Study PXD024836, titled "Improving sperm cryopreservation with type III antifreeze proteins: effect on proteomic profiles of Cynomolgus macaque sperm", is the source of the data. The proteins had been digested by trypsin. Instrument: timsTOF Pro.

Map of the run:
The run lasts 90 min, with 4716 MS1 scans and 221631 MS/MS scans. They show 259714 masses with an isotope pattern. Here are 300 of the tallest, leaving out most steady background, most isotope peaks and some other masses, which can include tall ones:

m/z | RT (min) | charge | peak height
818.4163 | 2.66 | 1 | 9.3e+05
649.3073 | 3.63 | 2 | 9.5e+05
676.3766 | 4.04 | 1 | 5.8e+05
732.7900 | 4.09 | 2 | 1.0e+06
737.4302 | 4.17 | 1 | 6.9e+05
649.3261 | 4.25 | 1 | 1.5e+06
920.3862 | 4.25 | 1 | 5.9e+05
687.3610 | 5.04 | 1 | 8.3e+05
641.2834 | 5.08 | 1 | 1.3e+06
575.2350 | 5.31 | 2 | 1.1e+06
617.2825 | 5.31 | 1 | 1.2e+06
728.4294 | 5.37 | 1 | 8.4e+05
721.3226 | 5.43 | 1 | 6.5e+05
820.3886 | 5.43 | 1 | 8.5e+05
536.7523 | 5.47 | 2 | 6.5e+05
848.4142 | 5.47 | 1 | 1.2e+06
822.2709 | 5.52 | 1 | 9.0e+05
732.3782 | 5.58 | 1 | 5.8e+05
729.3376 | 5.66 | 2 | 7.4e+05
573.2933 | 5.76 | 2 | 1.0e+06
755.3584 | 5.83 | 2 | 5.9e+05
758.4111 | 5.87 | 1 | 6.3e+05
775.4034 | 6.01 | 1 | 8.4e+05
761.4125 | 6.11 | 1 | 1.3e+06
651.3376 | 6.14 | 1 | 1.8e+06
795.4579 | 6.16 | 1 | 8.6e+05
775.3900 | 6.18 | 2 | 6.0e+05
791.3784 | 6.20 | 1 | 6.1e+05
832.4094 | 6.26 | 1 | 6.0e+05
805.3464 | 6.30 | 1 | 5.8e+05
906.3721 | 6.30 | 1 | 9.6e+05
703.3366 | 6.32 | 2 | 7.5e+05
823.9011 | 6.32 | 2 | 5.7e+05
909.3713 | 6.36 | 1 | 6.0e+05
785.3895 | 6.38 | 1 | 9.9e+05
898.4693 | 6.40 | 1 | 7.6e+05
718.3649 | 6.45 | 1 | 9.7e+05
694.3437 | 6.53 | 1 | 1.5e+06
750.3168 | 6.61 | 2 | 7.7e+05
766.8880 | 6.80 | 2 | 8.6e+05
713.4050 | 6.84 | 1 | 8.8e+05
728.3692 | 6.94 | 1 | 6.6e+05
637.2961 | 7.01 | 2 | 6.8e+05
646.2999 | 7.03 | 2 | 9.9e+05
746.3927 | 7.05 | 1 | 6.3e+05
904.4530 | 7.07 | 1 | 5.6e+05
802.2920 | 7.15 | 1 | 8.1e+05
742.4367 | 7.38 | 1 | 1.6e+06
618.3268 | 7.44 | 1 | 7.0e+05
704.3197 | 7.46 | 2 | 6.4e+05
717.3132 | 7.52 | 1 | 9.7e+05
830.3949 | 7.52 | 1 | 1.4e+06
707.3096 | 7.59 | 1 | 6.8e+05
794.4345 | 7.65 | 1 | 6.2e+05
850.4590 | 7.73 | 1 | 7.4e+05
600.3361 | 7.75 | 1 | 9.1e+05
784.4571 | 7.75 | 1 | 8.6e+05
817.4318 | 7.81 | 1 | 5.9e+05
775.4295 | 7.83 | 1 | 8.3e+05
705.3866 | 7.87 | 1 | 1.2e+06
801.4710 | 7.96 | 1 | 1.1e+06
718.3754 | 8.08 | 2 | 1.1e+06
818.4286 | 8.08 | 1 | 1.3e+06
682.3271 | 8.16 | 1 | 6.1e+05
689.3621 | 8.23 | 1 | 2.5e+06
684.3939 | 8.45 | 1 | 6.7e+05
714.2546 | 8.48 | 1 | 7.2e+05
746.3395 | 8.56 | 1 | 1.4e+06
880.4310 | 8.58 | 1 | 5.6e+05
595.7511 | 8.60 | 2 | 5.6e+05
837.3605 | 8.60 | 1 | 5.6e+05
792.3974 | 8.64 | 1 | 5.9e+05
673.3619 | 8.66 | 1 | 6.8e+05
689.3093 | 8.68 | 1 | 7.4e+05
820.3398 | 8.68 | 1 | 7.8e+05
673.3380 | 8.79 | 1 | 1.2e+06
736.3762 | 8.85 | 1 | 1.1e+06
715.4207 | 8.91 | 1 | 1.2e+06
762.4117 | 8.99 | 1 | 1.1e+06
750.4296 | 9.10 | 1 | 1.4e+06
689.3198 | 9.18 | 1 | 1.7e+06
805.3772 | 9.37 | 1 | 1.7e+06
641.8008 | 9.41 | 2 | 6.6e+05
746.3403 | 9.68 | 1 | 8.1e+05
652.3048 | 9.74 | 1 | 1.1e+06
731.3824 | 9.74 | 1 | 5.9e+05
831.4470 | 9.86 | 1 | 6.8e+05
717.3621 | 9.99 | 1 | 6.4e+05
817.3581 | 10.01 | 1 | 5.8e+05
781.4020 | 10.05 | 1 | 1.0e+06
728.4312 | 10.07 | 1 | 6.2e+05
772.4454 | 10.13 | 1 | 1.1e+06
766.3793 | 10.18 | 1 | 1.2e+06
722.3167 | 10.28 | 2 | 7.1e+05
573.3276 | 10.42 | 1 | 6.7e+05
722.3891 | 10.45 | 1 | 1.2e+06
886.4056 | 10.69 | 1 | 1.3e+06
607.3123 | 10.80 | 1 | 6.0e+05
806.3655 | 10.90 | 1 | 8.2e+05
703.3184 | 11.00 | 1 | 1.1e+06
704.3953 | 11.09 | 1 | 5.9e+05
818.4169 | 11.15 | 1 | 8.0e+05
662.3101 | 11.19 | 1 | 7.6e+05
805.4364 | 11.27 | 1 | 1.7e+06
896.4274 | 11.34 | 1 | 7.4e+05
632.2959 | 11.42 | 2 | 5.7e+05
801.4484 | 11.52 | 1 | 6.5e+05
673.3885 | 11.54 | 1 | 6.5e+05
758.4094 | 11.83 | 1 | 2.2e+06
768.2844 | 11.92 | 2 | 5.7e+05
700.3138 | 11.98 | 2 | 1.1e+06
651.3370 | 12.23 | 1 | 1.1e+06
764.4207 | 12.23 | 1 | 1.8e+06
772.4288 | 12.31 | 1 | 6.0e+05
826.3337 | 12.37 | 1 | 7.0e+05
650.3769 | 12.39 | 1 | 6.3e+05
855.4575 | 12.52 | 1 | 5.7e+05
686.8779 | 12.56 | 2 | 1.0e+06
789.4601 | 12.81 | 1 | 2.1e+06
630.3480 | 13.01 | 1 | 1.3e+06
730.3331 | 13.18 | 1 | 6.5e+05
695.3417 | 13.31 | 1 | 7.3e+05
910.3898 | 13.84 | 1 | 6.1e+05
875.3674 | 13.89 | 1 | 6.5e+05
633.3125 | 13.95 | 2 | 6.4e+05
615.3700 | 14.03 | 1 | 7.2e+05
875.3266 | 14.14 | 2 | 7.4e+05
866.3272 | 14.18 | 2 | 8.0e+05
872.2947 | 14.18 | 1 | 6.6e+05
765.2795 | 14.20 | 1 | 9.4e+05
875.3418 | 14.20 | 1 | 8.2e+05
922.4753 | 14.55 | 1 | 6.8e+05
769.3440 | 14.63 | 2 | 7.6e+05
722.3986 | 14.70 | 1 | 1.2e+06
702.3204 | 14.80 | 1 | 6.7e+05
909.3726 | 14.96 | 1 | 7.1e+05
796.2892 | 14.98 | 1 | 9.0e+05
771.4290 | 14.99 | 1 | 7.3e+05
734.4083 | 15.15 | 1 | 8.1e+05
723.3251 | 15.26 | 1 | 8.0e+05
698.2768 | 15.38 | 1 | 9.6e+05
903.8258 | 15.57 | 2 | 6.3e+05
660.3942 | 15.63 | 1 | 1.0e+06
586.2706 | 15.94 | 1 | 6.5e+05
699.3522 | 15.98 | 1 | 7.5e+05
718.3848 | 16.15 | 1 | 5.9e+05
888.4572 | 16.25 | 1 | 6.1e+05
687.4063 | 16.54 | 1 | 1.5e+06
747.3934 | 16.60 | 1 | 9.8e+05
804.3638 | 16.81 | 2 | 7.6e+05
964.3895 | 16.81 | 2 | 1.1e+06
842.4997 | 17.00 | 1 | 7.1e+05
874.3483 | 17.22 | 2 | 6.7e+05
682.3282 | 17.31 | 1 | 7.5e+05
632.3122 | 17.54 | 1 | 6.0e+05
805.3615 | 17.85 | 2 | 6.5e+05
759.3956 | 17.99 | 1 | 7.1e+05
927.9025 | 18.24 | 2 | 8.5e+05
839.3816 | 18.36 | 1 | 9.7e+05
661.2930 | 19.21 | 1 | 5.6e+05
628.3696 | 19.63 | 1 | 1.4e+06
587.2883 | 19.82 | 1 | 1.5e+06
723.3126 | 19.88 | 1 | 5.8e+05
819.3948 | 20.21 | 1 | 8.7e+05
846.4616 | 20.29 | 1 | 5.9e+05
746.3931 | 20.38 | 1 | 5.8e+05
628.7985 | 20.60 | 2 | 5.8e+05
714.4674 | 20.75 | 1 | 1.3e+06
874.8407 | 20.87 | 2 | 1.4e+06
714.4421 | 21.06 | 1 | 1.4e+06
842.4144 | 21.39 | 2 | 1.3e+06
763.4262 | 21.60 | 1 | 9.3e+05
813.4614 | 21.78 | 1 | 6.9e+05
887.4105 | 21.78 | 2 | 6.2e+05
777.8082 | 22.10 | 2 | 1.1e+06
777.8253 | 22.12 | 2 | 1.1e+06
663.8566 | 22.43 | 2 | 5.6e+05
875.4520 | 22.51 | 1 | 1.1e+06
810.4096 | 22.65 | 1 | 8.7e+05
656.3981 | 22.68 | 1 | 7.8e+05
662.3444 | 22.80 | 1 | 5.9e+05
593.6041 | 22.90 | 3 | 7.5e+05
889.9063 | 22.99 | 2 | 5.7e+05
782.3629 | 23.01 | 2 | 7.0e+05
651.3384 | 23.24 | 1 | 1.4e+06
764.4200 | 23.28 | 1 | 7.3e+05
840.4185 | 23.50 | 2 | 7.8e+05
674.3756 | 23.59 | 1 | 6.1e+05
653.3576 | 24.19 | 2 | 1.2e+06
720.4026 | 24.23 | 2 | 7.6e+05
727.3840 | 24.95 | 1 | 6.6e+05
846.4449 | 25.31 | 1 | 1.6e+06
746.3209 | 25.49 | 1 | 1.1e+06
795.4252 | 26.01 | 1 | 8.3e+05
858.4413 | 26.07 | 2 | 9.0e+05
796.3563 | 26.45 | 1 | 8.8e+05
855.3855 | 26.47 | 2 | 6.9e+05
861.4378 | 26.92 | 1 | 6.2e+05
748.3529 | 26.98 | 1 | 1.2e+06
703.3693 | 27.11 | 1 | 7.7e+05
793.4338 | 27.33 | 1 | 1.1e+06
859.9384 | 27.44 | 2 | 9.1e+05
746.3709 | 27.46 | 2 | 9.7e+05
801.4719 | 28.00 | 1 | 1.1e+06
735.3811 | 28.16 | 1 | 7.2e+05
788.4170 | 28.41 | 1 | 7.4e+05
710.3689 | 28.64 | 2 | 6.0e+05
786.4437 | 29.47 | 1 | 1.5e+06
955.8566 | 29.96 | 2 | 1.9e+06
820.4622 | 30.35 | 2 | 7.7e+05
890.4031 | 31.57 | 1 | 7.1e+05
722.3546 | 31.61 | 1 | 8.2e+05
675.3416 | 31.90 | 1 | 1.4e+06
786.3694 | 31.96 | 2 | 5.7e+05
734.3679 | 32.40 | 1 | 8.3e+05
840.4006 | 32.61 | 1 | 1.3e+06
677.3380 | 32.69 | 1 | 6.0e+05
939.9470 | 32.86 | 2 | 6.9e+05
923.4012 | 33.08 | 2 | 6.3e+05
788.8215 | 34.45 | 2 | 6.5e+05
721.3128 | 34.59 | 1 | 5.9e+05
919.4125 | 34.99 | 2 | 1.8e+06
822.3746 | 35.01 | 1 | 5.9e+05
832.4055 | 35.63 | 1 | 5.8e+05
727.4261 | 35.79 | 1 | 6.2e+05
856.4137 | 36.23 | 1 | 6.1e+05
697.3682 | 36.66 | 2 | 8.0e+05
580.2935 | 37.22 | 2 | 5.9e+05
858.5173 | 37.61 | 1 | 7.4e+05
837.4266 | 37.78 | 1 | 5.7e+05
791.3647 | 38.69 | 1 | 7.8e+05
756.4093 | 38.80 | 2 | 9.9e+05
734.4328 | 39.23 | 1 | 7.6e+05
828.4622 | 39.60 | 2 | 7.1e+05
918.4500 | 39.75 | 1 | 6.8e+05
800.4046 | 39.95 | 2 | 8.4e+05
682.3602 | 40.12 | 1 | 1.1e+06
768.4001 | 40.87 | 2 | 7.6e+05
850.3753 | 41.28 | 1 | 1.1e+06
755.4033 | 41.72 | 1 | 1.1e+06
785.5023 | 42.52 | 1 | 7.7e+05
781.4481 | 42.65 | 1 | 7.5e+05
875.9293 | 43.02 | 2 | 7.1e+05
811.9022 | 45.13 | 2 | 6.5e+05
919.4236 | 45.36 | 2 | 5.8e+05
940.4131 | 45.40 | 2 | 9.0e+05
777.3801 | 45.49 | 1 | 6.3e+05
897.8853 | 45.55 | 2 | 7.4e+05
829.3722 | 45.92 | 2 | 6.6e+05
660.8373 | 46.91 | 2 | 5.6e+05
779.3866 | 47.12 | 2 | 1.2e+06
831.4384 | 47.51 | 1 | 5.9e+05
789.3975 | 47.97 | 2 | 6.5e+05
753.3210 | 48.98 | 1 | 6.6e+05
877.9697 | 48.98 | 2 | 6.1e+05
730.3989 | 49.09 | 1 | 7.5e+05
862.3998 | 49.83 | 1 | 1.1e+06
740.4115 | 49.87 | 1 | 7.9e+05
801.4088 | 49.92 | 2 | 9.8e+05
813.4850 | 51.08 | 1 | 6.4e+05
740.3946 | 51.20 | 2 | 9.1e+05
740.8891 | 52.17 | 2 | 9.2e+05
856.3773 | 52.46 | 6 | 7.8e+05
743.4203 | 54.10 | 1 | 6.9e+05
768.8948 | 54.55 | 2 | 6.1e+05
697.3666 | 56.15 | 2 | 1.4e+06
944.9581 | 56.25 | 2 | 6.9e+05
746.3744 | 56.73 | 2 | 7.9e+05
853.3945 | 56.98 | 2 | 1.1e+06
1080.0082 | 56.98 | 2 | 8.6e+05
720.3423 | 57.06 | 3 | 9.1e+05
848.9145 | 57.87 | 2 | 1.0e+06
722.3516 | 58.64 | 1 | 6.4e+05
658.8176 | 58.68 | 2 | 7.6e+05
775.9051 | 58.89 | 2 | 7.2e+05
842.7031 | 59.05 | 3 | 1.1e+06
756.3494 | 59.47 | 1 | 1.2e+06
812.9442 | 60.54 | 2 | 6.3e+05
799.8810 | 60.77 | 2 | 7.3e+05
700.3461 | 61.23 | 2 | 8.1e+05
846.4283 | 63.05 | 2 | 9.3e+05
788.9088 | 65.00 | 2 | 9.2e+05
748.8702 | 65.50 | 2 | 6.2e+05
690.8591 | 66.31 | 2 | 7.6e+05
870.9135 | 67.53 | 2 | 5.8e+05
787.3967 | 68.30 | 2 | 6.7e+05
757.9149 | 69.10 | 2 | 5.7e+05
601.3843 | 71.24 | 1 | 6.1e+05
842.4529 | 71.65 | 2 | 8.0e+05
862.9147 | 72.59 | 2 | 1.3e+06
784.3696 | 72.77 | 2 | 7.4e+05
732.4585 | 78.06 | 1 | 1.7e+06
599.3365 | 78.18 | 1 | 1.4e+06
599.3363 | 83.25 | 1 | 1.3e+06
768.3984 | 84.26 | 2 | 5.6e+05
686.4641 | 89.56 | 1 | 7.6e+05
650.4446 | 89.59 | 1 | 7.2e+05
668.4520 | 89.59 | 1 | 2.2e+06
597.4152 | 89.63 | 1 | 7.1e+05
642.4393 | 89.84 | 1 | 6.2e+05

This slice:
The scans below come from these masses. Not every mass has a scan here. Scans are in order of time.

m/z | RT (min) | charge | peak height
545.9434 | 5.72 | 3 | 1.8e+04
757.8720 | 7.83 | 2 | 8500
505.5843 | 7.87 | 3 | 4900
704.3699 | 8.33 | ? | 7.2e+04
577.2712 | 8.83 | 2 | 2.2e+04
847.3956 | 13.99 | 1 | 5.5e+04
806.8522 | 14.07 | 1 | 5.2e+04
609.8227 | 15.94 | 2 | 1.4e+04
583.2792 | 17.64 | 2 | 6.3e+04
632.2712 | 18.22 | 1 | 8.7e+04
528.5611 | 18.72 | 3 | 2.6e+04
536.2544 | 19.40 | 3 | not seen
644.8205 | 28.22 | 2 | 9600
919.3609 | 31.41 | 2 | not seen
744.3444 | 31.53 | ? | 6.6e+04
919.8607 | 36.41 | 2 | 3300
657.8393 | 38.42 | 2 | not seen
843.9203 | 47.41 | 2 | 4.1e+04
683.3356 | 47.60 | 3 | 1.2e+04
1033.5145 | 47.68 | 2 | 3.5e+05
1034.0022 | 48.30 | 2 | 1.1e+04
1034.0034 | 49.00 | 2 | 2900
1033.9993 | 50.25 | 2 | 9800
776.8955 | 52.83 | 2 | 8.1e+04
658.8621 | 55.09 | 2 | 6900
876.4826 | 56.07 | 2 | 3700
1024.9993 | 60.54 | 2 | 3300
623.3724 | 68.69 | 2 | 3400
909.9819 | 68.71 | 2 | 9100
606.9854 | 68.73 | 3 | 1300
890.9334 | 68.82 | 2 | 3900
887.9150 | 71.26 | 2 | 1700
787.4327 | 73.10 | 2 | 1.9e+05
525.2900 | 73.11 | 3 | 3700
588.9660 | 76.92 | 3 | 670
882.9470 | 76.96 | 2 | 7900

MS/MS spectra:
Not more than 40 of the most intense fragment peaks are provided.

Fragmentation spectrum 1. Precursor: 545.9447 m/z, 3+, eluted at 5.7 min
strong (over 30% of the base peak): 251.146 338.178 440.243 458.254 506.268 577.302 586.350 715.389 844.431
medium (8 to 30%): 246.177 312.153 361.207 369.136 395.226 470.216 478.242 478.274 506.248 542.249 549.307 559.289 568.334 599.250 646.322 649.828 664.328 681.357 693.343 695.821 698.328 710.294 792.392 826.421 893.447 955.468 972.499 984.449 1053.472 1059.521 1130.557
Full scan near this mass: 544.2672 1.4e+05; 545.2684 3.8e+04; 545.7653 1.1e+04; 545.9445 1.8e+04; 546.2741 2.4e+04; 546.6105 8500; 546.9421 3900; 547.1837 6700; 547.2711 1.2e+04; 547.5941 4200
Annotation: 246.177 y2, 361.207 y3, 458.254 y4, 586.350 y5, 715.389 y6, 844.431 y7, 972.499 y8, 1059.521 y9, 1130.557 y10, 649.828 y12^2, 693.343 y13^2, 251.146 b2, 338.178 b3, 506.268 b5, 577.302 b6, 664.328 b7, 792.392 b8, 695.821 b13^2, 440.243 y4-H2O, 568.334 y5-H2O, 826.421 y7-H2O, 955.468 y8-NH3, 478.242 y8-NH3^2, 559.289 b6-H2O, 646.322 b7-H2O, 478.274 a5, 549.307 a6, 312.153 internal PDV, 470.216 internal EKPD
Leading candidate: HLSPAASQEEKPDVK (99%)

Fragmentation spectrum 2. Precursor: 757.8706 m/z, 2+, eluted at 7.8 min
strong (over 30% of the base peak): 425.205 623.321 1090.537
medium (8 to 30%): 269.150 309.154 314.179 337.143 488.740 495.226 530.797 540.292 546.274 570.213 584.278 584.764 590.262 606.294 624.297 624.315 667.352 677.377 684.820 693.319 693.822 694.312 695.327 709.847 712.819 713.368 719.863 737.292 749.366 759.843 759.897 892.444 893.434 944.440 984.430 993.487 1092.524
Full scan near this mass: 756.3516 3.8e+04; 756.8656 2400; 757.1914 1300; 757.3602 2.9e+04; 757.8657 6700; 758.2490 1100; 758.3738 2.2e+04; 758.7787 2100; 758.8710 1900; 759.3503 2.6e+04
Annotation: 623.321 y5, 993.487 y8, 1090.537 y9, 684.820 b13^2, 606.294 y5-NH3, 749.366 precursor-NH3^2
Leading candidate: PAGAQPC[Carbamidomethyl]PLPQHNK (85%)

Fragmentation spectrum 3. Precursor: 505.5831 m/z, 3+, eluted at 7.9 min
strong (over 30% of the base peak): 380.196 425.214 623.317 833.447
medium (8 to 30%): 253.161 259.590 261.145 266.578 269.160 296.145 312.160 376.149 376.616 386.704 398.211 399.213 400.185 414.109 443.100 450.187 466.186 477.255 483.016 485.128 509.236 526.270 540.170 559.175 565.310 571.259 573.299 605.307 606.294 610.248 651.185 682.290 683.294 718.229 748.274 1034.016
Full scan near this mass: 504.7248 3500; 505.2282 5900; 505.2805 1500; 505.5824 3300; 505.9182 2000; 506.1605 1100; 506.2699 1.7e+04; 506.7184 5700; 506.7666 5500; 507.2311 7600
Annotation: 398.211 y3, 526.270 y4, 623.317 y5, 312.160 y5^2, 833.447 y7, 425.214 b5, 682.290 b7, 509.236 y4-NH3, 606.294 y5-NH3
Leading candidate: PAGAQPC[Carbamidomethyl]PLPQHNK (85%)

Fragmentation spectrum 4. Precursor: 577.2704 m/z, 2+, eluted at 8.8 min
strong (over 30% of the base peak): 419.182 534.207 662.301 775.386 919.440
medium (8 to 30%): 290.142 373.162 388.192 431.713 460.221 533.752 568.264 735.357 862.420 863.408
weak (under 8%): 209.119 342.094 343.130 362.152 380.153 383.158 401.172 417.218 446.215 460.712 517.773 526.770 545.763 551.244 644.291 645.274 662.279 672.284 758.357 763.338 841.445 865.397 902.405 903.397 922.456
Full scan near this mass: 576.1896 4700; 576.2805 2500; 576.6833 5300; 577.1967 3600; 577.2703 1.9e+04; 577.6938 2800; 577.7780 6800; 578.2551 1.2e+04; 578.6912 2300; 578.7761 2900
Annotation: 290.142 y2, 419.182 y3, 534.207 y4, 662.301 y5, 775.386 y6, 388.192 y6^2, 862.420 y7, 431.713 y7^2, 919.440 y8, 460.221 y8^2, 533.752 y9^2, 735.357 b7, 401.172 y3-H2O, 644.291 y5-H2O, 645.274 y5-NH3, 758.357 y6-NH3, 902.405 y8-NH3, 568.264 precursor-H2O^2
Leading candidate: SFGSLKDEDR (99%)

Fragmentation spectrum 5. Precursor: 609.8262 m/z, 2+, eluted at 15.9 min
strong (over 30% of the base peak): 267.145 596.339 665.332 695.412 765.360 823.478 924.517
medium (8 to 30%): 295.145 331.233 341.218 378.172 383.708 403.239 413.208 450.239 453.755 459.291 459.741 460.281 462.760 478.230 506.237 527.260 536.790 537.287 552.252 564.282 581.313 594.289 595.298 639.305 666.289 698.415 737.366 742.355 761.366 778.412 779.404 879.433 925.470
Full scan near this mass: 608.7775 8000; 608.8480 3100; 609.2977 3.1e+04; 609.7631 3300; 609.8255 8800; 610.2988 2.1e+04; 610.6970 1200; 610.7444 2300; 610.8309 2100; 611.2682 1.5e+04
Annotation: 331.233 y3, 459.291 y4, 695.412 y6, 823.478 y7, 924.517 y8, 462.760 y8^2, 295.145 b2, 536.790 b9^2, 453.755 y8-H2O^2, 506.237 b4-H2O, 742.355 b6-H2O, 267.145 a2, 537.287 b9^2 M+1
Leading candidate: FFTQVHQAIK (99%)

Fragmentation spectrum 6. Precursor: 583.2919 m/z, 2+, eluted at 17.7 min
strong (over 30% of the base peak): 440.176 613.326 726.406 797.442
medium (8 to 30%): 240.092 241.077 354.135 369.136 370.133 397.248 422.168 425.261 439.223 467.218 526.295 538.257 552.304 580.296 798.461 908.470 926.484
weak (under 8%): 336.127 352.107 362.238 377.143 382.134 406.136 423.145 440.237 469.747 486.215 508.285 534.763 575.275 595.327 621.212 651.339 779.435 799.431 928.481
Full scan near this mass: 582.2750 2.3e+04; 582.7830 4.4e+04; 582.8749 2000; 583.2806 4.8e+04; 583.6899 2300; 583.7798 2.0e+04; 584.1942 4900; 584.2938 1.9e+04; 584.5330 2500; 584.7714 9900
Annotation: 397.248 y3, 526.295 y4, 613.326 y5, 726.406 y6, 797.442 y7, 926.484 y8, 240.092 b2, 369.136 b3, 440.176 b4, 508.285 y4-H2O, 779.435 y7-H2O, 908.470 y8-H2O, 352.107 b3-NH3, 422.168 b4-H2O, 423.145 b4-NH3, 336.127 internal SEH-H2O, 354.135 internal SEH, 467.218 internal LSEH
Leading candidate: [Gln->pyro-Glu]-QQEALSEHLK (99%)

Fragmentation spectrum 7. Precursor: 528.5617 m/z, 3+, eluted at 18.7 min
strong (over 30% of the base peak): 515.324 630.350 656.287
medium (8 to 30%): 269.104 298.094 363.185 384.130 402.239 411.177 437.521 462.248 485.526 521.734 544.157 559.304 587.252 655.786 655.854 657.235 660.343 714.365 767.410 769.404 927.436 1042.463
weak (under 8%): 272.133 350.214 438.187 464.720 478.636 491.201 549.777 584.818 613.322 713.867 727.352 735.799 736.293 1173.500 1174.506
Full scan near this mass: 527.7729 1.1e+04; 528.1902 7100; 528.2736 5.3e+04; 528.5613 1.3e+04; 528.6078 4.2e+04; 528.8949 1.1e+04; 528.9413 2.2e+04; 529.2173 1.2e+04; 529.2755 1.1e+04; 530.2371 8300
Annotation: 402.239 y3, 515.324 y4, 630.350 y5, 767.410 y6, 927.436 y7, 1042.463 y8, 521.734 y8^2, 1173.500 y9, 587.252 y9^2, 655.786 y10^2, 437.521 y10^3, 735.799 y11^2, 411.177 b3, 657.235 b5, 272.133 y2-NH3, 613.322 y5-NH3, 269.104 internal HM, 298.094 internal C[Carbamidomethyl]H, 384.130 internal HMD, 544.157 internal C[Carbamidomethyl]HMD, 656.287 y10^2 M+1, 1174.506 y9 M+1
Leading candidate: LC[Carbamidomethyl]HMDC[Carbamidomethyl]HDLLNR (99%)

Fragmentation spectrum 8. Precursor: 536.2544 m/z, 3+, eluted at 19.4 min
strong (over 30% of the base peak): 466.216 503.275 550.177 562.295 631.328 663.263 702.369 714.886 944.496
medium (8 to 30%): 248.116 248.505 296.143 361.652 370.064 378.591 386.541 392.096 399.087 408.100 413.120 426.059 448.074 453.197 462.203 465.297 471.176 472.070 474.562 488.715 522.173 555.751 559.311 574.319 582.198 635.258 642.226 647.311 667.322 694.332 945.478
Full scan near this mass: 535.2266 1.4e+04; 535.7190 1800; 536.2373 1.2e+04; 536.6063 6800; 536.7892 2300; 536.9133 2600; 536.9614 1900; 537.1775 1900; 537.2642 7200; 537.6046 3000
Annotation: nothing assigned
Leading candidate: unknown

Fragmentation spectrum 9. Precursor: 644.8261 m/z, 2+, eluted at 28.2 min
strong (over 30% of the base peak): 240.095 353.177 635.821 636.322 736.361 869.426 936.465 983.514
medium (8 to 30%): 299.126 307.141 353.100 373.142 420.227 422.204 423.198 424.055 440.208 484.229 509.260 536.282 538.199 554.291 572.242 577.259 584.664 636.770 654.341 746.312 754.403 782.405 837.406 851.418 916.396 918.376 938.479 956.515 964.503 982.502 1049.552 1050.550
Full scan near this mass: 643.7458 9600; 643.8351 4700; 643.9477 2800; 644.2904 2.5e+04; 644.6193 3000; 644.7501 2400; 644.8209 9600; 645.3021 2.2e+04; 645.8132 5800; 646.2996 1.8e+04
Annotation: 307.141 y2, 420.227 y3, 736.361 y6, 936.465 y8, 1049.552 y9, 240.095 b2, 353.177 b3, 440.208 b4, 654.341 b6, 782.405 b7, 869.426 b8, 982.502 b9, 422.204 b4-H2O, 851.418 b8-H2O, 964.503 b9-H2O, 754.403 a7, 635.821 precursor-H2O^2, 636.322 precursor-NH3^2, 1050.550 y9 M+1
Leading candidate: QE[Dehydrated]LSITQSLC[Carbamidomethyl]K (90%)

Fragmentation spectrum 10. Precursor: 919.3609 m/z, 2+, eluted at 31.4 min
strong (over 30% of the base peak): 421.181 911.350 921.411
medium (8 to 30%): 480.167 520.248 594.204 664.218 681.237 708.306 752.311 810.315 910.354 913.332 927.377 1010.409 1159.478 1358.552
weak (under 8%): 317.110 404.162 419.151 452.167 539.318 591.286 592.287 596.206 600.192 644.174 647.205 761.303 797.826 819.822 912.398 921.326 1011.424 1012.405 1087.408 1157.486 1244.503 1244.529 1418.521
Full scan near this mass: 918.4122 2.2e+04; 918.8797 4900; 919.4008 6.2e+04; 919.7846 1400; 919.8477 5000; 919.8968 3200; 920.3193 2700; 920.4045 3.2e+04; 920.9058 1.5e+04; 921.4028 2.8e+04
Annotation: 421.181 y3, 520.248 y4, 591.286 y5, 911.350 y7, 1010.409 y8, 1157.486 y9, 1244.529 y10, 1358.552 y11, 761.303 y12^2, 317.110 b3, 480.167 b4, 594.204 b5, 681.237 b6, 927.377 b8, 1087.408 b9, 404.162 y3-NH3, 752.311 y12-H2O^2, 664.218 b6-NH3, 810.315 b7-H2O, 910.354 precursor-H2O^2
Leading candidate: NSDYNSFVC[Carbamidomethyl]C[Carbamidomethyl]AVC[Carbamidomethyl]NK (99%)

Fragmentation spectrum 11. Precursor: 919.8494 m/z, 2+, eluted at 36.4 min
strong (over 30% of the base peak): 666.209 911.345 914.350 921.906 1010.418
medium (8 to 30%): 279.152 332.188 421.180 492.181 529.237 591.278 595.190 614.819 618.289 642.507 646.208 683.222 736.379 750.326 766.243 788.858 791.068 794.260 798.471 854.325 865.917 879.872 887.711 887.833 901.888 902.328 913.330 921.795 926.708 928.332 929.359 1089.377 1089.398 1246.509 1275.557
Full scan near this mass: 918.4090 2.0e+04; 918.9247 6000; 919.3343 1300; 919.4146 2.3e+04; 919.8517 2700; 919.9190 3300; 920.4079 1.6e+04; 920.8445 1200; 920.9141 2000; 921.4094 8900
Annotation: 421.180 y3, 911.345 y7, 1010.418 y8, 595.190 b5, 854.325 y14-NH3^2
Leading candidate: NSDYN[Deamidated]SFVC[Carbamidomethyl]C[Carbamidomethyl]AVC[Carbamidomethyl]NK (45%); alternatively N[Deamidated]SDYNSFVC[Carbamidomethyl]C[Carbamidomethyl]AVC[Carbamidomethyl]NK (10%)
Localization is not certain.

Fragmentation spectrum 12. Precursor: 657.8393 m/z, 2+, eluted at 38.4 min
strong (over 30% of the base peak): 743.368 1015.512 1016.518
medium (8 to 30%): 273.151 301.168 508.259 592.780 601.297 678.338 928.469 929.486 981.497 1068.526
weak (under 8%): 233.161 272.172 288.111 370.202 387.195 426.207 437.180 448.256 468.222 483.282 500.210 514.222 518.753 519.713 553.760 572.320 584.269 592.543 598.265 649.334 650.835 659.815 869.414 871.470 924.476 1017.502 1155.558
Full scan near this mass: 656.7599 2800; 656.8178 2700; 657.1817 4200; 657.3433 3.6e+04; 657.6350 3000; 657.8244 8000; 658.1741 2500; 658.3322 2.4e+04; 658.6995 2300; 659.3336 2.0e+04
Annotation: 743.368 y6, 871.470 y7, 928.469 y8, 1015.512 y9, 508.259 y9^2, 601.297 y10^2, 387.195 b3, 572.320 b5, 592.780 y10-NH3^2, 426.207 b4-H2O, 272.172 a2, 649.334 precursor-NH3^2, 273.151 internal SGK, 370.202 internal SGKP, 468.222 internal PPLC[Carbamidomethyl], 500.210 internal PLC[Carbamidomethyl]E, 1016.518 y9 M+1
Leading candidate: IWSGKPPLC[Carbamidomethyl]EK (80%); alternatively IWSGKPPIC[Carbamidomethyl]EK (20%)
Leucine and isoleucine cannot be told apart here.

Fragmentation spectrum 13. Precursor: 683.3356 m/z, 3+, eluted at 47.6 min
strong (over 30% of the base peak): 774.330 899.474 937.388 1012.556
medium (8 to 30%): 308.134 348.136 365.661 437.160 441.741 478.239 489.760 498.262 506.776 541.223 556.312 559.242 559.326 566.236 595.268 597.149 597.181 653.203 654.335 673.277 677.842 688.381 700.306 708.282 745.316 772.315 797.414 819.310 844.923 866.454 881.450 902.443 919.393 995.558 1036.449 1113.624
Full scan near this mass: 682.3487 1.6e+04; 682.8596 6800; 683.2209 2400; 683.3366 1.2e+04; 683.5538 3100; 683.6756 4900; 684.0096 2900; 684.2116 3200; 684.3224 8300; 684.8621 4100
Annotation: 688.381 y6, 899.474 y8, 1012.556 y9, 556.312 y10^2, 881.450 y16^2, 559.242 b6, 774.330 b8, 937.388 b9
Leading candidate: TQGGSQTNYVLQT[Dehydrated]EELVAK (35%)

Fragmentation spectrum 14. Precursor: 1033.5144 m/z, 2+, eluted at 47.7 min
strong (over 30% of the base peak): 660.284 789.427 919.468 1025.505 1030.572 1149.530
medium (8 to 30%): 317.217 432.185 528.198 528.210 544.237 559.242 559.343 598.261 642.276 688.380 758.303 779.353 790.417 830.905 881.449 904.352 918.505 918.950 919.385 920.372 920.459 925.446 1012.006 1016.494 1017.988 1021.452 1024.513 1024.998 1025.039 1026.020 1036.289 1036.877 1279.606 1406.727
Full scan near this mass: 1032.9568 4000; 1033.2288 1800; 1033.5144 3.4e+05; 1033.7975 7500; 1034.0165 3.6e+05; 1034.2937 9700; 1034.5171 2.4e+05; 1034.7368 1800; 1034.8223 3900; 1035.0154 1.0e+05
Annotation: 317.217 y3, 559.343 y5, 688.380 y6, 789.427 y7, 1030.572 y9, 1406.727 y12, 918.950 y17^2, 559.242 b6, 660.284 b7, 1149.530 b11, 881.449 y16-H2O^2, 642.276 b7-H2O, 919.385 b9-H2O, 920.372 b9-NH3, 1024.513 precursor-H2O^2, 1024.998 precursor-NH3^2
Leading candidate: TQGGSQTNYVLQTEELVAK (90%)

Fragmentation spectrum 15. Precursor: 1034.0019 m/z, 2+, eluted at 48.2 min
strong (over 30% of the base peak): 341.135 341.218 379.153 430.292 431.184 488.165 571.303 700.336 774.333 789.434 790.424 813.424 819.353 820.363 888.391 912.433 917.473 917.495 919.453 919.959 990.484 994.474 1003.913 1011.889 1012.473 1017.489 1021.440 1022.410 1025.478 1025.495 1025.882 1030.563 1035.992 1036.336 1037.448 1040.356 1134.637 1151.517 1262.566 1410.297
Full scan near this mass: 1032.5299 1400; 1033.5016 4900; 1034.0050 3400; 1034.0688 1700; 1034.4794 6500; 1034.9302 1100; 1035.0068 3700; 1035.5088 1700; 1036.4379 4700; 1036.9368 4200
Annotation: 430.292 y4, 789.434 y7, 917.495 y8, 1030.563 y9, 919.453 y17^2, 431.184 b5, 1037.448 b10, 1025.495 precursor-NH3^2, 341.218 internal VLQ, 919.959 y17^2 M+1
Leading candidate: TQGGSQ[Deamidated]TNYVLQTEELVAK (35%); alternatively TQGGSQTN[Deamidated]YVLQTEELVAK (30%)
Localization is not certain.

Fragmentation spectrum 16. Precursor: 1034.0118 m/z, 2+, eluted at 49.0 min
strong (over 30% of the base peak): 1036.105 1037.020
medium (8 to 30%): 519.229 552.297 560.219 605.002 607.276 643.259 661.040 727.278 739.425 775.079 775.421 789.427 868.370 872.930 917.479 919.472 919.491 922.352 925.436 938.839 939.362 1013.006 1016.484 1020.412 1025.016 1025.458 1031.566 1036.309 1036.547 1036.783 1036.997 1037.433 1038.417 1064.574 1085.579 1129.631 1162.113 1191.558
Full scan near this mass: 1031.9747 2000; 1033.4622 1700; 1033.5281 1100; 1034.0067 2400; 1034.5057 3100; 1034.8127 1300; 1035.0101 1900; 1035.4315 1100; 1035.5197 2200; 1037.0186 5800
Annotation: 789.427 y7, 917.479 y8, 1129.631 y10, 643.259 b7-NH3, 1025.016 precursor-NH3^2
Leading candidate: TQGGSQTNYVLQTEELVAK with an M+1 precursor (40%)

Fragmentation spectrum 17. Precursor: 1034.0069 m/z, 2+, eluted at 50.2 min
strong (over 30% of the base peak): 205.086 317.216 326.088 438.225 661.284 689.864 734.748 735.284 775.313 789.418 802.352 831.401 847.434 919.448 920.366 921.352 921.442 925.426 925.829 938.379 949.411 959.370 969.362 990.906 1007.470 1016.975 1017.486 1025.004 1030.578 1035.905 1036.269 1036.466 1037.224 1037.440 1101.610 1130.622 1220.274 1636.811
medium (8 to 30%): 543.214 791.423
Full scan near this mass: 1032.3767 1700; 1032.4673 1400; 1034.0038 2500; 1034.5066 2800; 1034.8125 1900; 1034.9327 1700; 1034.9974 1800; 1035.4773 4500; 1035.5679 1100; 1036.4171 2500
Annotation: 317.216 y3, 789.418 y7, 1030.578 y9, 1636.811 y14, 919.448 y17^2, 661.284 b7, 775.313 b8, 938.379 b9, 1037.440 b10, 543.214 b6-NH3, 920.366 b9-H2O, 921.352 b9-NH3, 1025.004 precursor-H2O^2
Leading candidate: TQGGSQ[Deamidated]TNYVLQTEELVAK (30%); alternatively TQGGSQTN[Deamidated]YVLQTEELVAK (25%); alternatively TQ[Deamidated]GGSQTNYVLQTEELVAK (5%)
Localization is not certain.

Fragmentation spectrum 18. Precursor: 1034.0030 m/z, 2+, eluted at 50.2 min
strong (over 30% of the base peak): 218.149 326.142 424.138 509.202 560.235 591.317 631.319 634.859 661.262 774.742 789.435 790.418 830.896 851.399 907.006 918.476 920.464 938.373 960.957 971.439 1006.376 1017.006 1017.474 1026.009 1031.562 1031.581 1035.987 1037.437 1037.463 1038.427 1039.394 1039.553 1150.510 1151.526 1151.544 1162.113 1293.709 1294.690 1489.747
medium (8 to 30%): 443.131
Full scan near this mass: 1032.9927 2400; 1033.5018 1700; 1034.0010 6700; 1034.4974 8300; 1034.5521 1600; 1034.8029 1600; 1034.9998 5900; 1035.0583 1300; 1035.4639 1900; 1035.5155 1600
Annotation: 218.149 y2, 789.435 y7, 918.476 y8, 1031.562 y9, 326.142 b4-H2O
Leading candidate: TQGGSQTNYVLQ[Deamidated]TEELVAK (40%)

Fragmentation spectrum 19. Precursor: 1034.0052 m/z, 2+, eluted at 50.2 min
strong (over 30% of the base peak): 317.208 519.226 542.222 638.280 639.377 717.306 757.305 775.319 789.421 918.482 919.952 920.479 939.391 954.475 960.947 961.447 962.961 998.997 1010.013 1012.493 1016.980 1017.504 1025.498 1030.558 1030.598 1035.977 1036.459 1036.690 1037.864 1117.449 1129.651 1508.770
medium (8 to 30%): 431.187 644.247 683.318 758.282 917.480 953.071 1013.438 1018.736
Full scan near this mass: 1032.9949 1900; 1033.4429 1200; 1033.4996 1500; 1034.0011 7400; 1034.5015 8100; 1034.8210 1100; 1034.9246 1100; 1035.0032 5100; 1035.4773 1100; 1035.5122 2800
Annotation: 789.421 y7, 917.480 y8, 1030.558 y9, 1129.651 y10, 1508.770 y13, 431.187 b5, 775.319 b8, 542.222 b6-NH3, 757.305 b8-H2O, 758.282 b8-NH3, 1025.498 precursor-NH3^2
Leading candidate: TQGGSQTN[Deamidated]YVLQTEELVAK (75%)

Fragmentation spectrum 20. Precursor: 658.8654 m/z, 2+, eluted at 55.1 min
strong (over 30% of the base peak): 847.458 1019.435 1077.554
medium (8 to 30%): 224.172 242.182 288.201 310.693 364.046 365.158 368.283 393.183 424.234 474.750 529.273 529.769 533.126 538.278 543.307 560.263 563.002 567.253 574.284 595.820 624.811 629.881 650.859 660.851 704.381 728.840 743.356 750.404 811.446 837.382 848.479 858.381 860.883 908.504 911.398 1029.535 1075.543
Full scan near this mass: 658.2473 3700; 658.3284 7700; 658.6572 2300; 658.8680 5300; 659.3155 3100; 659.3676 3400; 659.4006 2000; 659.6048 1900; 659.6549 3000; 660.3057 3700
Annotation: 288.201 y2, 750.404 y6, 847.458 y7, 424.234 y7^2, 1075.543 y9, 538.278 y9^2, 242.182 b2, 1029.535 b9, 529.273 y9-H2O^2, 529.769 y9-NH3^2, 224.172 b2-H2O, 560.263 internal PSLFD
Leading candidate: KLPMPSLFDIR (90%)

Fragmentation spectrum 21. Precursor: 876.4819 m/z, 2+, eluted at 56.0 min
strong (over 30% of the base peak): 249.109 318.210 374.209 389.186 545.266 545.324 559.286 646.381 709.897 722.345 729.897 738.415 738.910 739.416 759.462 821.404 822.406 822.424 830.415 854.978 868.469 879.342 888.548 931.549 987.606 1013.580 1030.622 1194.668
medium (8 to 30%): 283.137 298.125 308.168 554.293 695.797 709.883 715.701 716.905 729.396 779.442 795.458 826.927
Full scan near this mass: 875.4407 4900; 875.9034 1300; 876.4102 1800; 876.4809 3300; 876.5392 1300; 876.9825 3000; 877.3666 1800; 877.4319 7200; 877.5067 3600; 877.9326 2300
Annotation: 318.210 y2, 646.381 y5, 759.462 y6, 931.549 y8, 1030.622 y9, 709.897 y12^2, 738.415 y13^2, 559.286 b5, 722.345 b6, 821.404 b7, 1013.580 y9-NH3, 729.396 y13-H2O^2, 729.897 y13-NH3^2, 283.137 internal GPQ
Leading candidate: YLGPQYVTAITNLK[Carbamyl]K (85%)

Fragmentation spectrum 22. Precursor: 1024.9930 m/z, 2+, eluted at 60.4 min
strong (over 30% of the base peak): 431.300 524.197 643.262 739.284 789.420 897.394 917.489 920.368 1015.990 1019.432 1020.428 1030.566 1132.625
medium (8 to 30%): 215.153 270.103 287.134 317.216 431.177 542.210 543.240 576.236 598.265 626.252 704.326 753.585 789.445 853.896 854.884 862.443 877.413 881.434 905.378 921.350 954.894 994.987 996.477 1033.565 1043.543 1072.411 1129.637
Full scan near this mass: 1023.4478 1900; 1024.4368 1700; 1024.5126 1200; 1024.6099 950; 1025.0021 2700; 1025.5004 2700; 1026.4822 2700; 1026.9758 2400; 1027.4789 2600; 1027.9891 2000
Annotation: 317.216 y3, 789.420 y7, 917.489 y8, 1030.566 y9, 1129.637 y10, 287.134 b3, 542.210 b6, 643.262 b7, 920.368 b9, 1019.432 b10, 270.103 b3-NH3, 739.284 b8-H2O, 1015.990 precursor-H2O^2, 1020.428 b10 M+1
Leading candidate: TQGGSQ[Ammonia-loss]TNYVLQTEELVAK (20%); alternatively TQGGSQTN[Ammonia-loss]YVLQTEELVAK (15%)
Localization is not certain.

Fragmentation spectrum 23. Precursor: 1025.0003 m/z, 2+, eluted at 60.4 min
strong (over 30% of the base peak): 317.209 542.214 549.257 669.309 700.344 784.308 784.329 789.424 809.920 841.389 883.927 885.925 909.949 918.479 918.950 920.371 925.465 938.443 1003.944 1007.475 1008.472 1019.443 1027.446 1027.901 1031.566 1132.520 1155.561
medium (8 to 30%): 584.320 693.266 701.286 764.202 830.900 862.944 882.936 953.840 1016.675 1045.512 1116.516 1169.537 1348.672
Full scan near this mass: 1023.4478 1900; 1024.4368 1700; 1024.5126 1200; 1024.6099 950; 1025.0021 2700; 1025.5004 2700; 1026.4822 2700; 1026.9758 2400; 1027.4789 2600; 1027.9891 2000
Annotation: 789.424 y7, 809.920 y14^2, 920.371 b9, 1019.443 b10, 1132.520 b11, 542.214 b6-NH3
Leading candidate: TQGGSQTN[Ammonia-loss]YVLQTEELVAK (15%); alternatively TQGGSQ[Ammonia-loss]TNYVLQTEELVAK (10%); alternatively TQ[Ammonia-loss]GGSQTNYVLQTEELVAK (10%)
Localization is not certain.

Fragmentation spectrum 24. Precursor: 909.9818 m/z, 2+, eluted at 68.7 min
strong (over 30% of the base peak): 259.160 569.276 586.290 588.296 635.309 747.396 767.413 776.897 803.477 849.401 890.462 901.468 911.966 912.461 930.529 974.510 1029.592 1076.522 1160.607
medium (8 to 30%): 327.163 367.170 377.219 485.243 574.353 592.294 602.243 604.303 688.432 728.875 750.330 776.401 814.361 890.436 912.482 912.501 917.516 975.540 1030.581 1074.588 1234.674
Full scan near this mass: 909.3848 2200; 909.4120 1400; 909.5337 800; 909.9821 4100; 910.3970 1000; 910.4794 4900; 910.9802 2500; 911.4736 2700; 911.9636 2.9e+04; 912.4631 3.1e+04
Annotation: 574.353 y5, 930.529 y8, 1029.592 y9, 767.413 y14^2, 485.243 b4, 586.290 b5, 912.501 y8-H2O, 569.276 b5-NH3, 901.468 precursor-NH3^2
Leading candidate: WVAQTGFVENINSILK (90%)

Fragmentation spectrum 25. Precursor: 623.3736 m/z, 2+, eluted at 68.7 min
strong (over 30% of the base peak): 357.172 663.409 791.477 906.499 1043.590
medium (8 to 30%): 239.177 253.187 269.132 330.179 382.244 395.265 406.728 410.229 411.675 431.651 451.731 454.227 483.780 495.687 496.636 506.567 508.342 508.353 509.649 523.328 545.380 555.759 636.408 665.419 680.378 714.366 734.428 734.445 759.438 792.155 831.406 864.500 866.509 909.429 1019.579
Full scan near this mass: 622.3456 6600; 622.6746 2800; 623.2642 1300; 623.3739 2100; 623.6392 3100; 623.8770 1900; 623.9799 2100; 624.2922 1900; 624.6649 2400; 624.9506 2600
Annotation: 663.409 y6, 734.445 y7, 791.477 y8, 906.499 y9, 1019.579 y10, 357.172 internal LDGA, 508.342 internal PLIAI
Leading candidate: LLLDGAPLIAIH (90%)

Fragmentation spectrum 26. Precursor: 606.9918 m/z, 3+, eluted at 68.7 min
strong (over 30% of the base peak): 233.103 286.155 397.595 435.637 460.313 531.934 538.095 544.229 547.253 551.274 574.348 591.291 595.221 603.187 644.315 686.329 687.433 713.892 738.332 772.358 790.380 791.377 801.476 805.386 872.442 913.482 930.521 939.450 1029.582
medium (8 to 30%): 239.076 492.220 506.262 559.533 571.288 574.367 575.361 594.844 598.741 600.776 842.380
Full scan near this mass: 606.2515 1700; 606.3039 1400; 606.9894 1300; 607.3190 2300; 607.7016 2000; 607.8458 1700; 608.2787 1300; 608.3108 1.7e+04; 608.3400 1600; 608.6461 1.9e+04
The same neutral mass as scan 24, at another charge and at about the same time. The peaks in common include that scan's y5, y8 and y9.
Annotation: 460.313 y4, 574.348 y5, 687.433 y6, 801.476 y7, 930.521 y8, 1029.582 y9, 286.155 b2, 790.380 b7, 913.482 y8-NH3, 772.358 b7-H2O, 872.442 b8-NH3
Leading candidate: WVAQTGFVENINSILK (90%)

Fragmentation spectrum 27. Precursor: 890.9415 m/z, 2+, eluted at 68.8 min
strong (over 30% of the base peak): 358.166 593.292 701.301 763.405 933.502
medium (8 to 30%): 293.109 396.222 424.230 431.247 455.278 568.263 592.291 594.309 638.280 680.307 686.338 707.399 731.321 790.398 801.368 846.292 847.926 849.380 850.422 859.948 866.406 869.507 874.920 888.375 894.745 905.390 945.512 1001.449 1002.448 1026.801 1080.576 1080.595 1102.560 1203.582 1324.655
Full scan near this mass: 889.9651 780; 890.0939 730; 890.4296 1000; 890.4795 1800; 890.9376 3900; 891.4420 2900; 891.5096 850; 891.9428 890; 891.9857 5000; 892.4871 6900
Annotation: 593.292 y5, 763.405 y7, 933.502 y9, 1080.595 y10, 1324.655 y12, 790.398 y15^2, 358.166 b4, 701.301 b7, 905.390 b9, 869.507 y9-CH4SO, 568.263 b6-H2O, 888.375 b9-NH3, 1001.449 b10-NH3, 1002.448 b10-NH3 M+1
Leading candidate: SNVGVEDFGLGLLM[Oxidation]ASR (90%)

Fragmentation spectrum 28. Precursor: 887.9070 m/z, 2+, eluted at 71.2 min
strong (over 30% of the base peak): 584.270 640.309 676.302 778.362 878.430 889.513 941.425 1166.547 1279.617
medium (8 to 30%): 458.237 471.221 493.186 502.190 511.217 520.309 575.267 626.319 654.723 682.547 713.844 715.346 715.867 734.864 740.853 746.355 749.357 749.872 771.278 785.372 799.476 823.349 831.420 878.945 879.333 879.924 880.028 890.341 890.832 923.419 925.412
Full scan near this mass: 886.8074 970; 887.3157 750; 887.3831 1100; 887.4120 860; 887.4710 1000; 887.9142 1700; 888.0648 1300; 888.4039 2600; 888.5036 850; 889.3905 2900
Annotation: 778.362 b7, 941.425 b8, 471.221 b8^2, 1166.547 b10, 1279.617 b11, 640.309 b11^2, 713.844 b12^2, 749.357 b13^2, 923.419 b8-H2O, 575.267 b10-NH3^2, 740.853 b13-NH3^2
Leading candidate: HPEDVLSYPQLFAAGM (45%)

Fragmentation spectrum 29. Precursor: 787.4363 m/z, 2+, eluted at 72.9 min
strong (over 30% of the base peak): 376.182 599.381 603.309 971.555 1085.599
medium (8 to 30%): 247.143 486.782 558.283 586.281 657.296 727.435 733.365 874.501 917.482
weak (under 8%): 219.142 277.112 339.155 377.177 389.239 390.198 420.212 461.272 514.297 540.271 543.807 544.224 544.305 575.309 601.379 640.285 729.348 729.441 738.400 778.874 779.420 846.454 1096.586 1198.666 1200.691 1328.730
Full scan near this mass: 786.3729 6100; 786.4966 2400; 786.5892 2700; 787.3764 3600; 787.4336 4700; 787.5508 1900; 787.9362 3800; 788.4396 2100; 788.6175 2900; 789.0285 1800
Annotation: 389.239 y3, 599.381 y5, 727.435 y6, 874.501 y7, 971.555 y8, 1085.599 y9, 1198.666 y10, 247.143 b2, 376.182 b3, 603.309 b5, 586.281 b5-NH3, 219.142 a2, 575.309 a5, 390.198 internal FEI
Leading candidate: VFEINPFQPLITR (99%)

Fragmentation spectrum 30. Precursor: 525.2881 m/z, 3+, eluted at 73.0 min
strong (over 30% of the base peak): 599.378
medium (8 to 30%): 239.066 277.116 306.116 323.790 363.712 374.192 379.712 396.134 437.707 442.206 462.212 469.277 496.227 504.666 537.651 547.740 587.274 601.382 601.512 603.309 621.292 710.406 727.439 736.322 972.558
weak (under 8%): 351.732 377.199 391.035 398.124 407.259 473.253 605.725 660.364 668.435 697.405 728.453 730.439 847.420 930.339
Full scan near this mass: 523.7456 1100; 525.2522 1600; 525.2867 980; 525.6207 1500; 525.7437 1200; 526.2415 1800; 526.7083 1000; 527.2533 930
The same neutral mass as scan 29, at another charge and at about the same time. Recurring here: scan 29's b5, y5 and y6.
Annotation: 599.378 y5, 727.439 y6, 603.309 b5, 847.420 b7, 710.406 y6-NH3
Leading candidate: VFEINPFQPLITR (90%)

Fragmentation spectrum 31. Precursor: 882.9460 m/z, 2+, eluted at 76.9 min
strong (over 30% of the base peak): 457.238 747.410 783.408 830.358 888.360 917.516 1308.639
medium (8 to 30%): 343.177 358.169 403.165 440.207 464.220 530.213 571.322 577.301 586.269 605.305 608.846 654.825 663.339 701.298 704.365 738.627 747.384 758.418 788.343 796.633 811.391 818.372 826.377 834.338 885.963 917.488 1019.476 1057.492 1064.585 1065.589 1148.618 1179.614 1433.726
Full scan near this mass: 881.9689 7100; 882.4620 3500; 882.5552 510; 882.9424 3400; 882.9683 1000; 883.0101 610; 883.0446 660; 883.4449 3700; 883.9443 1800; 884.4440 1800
Compared with scan 27, the neutral mass is about 15.99 Da lighter. The peaks in common include scan 27's b4 and b7. Shifted by that mass: that scan's y5 to 577.301, y7 to 747.410, y9 to 917.516, y10 to 1064.585, y12 to 1308.639.
Annotation: 464.220 y4, 577.301 y5, 747.410 y7, 917.516 y9, 1064.585 y10, 1179.614 y11, 1308.639 y12, 654.825 y12^2, 704.365 y13^2, 358.169 b4, 457.238 b5, 586.269 b6, 701.298 b7, 440.207 b5-NH3, 830.358 b8-H2O, 888.360 b9-NH3, 1057.492 b11-H2O, 1065.589 y10 M+1
Leading candidate: SNVGVEDFGLGLLMASR (90%)

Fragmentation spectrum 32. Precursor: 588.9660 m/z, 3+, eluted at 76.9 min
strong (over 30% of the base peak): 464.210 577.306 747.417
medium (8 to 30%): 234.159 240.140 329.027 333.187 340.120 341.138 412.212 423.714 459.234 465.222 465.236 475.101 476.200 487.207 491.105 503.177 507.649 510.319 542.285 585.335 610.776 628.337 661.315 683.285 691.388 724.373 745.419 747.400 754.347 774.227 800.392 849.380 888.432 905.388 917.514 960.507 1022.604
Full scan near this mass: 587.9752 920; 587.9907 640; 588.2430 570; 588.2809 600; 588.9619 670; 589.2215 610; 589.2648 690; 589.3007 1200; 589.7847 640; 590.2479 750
The same neutral mass as scan 31, in a different charge state and at about the same time. The peaks in common include that scan's y5, y7 and y9.
Annotation: 333.187 y3, 577.306 y5, 747.417 y7, 917.514 y9, 905.388 b9, 724.373 y14-NH3^2, 341.138 b4-NH3, 683.285 b7-H2O
Leading candidate: SNVGVEDFGLGLLMASR (90%)

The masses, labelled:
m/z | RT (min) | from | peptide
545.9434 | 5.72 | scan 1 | HLSPAASQEEKPDVK
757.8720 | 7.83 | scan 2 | PAGAQPC[Carbamidomethyl]PLPQHNK
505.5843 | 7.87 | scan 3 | PAGAQPC[Carbamidomethyl]PLPQHNK
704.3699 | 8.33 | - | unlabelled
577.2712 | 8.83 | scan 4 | SFGSLKDEDR
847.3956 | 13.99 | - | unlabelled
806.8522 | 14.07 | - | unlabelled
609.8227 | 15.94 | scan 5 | FFTQVHQAIK
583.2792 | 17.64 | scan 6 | [Gln->pyro-Glu]-QQEALSEHLK
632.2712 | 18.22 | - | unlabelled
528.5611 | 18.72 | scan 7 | LC[Carbamidomethyl]HMDC[Carbamidomethyl]HDLLNR
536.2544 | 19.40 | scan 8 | unlabelled
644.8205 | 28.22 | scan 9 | QE[Dehydrated]LSITQSLC[Carbamidomethyl]K
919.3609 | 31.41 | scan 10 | NSDYNSFVC[Carbamidomethyl]C[Carbamidomethyl]AVC[Carbamidomethyl]NK
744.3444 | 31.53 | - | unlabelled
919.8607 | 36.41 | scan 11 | NSDYN[Deamidated]SFVC[Carbamidomethyl]C[Carbamidomethyl]AVC[Carbamidomethyl]NK (only a guess)
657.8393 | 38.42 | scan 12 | IWSGKPPLC[Carbamidomethyl]EK (I or L uncertain)
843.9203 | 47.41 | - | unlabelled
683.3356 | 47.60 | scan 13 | TQGGSQTNYVLQT[Dehydrated]EELVAK (only a guess)
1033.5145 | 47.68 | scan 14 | TQGGSQTNYVLQTEELVAK
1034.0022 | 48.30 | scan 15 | TQGGSQ[Deamidated]TNYVLQTEELVAK (only a guess)
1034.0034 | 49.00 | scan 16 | TQGGSQTNYVLQTEELVAK with an M+1 precursor (only a guess)
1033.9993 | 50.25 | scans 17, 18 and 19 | TQGGSQTN[Deamidated]YVLQTEELVAK (uncertain)
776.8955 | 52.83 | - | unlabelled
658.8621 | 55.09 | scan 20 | KLPMPSLFDIR
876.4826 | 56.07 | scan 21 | YLGPQYVTAITNLK[Carbamyl]K
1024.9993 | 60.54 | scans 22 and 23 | TQGGSQ[Ammonia-loss]TNYVLQTEELVAK (only a guess)
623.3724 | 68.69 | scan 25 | LLLDGAPLIAIH
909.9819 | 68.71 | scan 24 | WVAQTGFVENINSILK
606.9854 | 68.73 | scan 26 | WVAQTGFVENINSILK
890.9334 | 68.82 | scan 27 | SNVGVEDFGLGLLM[Oxidation]ASR
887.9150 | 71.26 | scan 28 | HPEDVLSYPQLFAAGM (only a guess)
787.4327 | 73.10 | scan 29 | VFEINPFQPLITR
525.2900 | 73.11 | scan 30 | VFEINPFQPLITR
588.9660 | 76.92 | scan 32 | SNVGVEDFGLGLLMASR
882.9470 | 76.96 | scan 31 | SNVGVEDFGLGLLMASR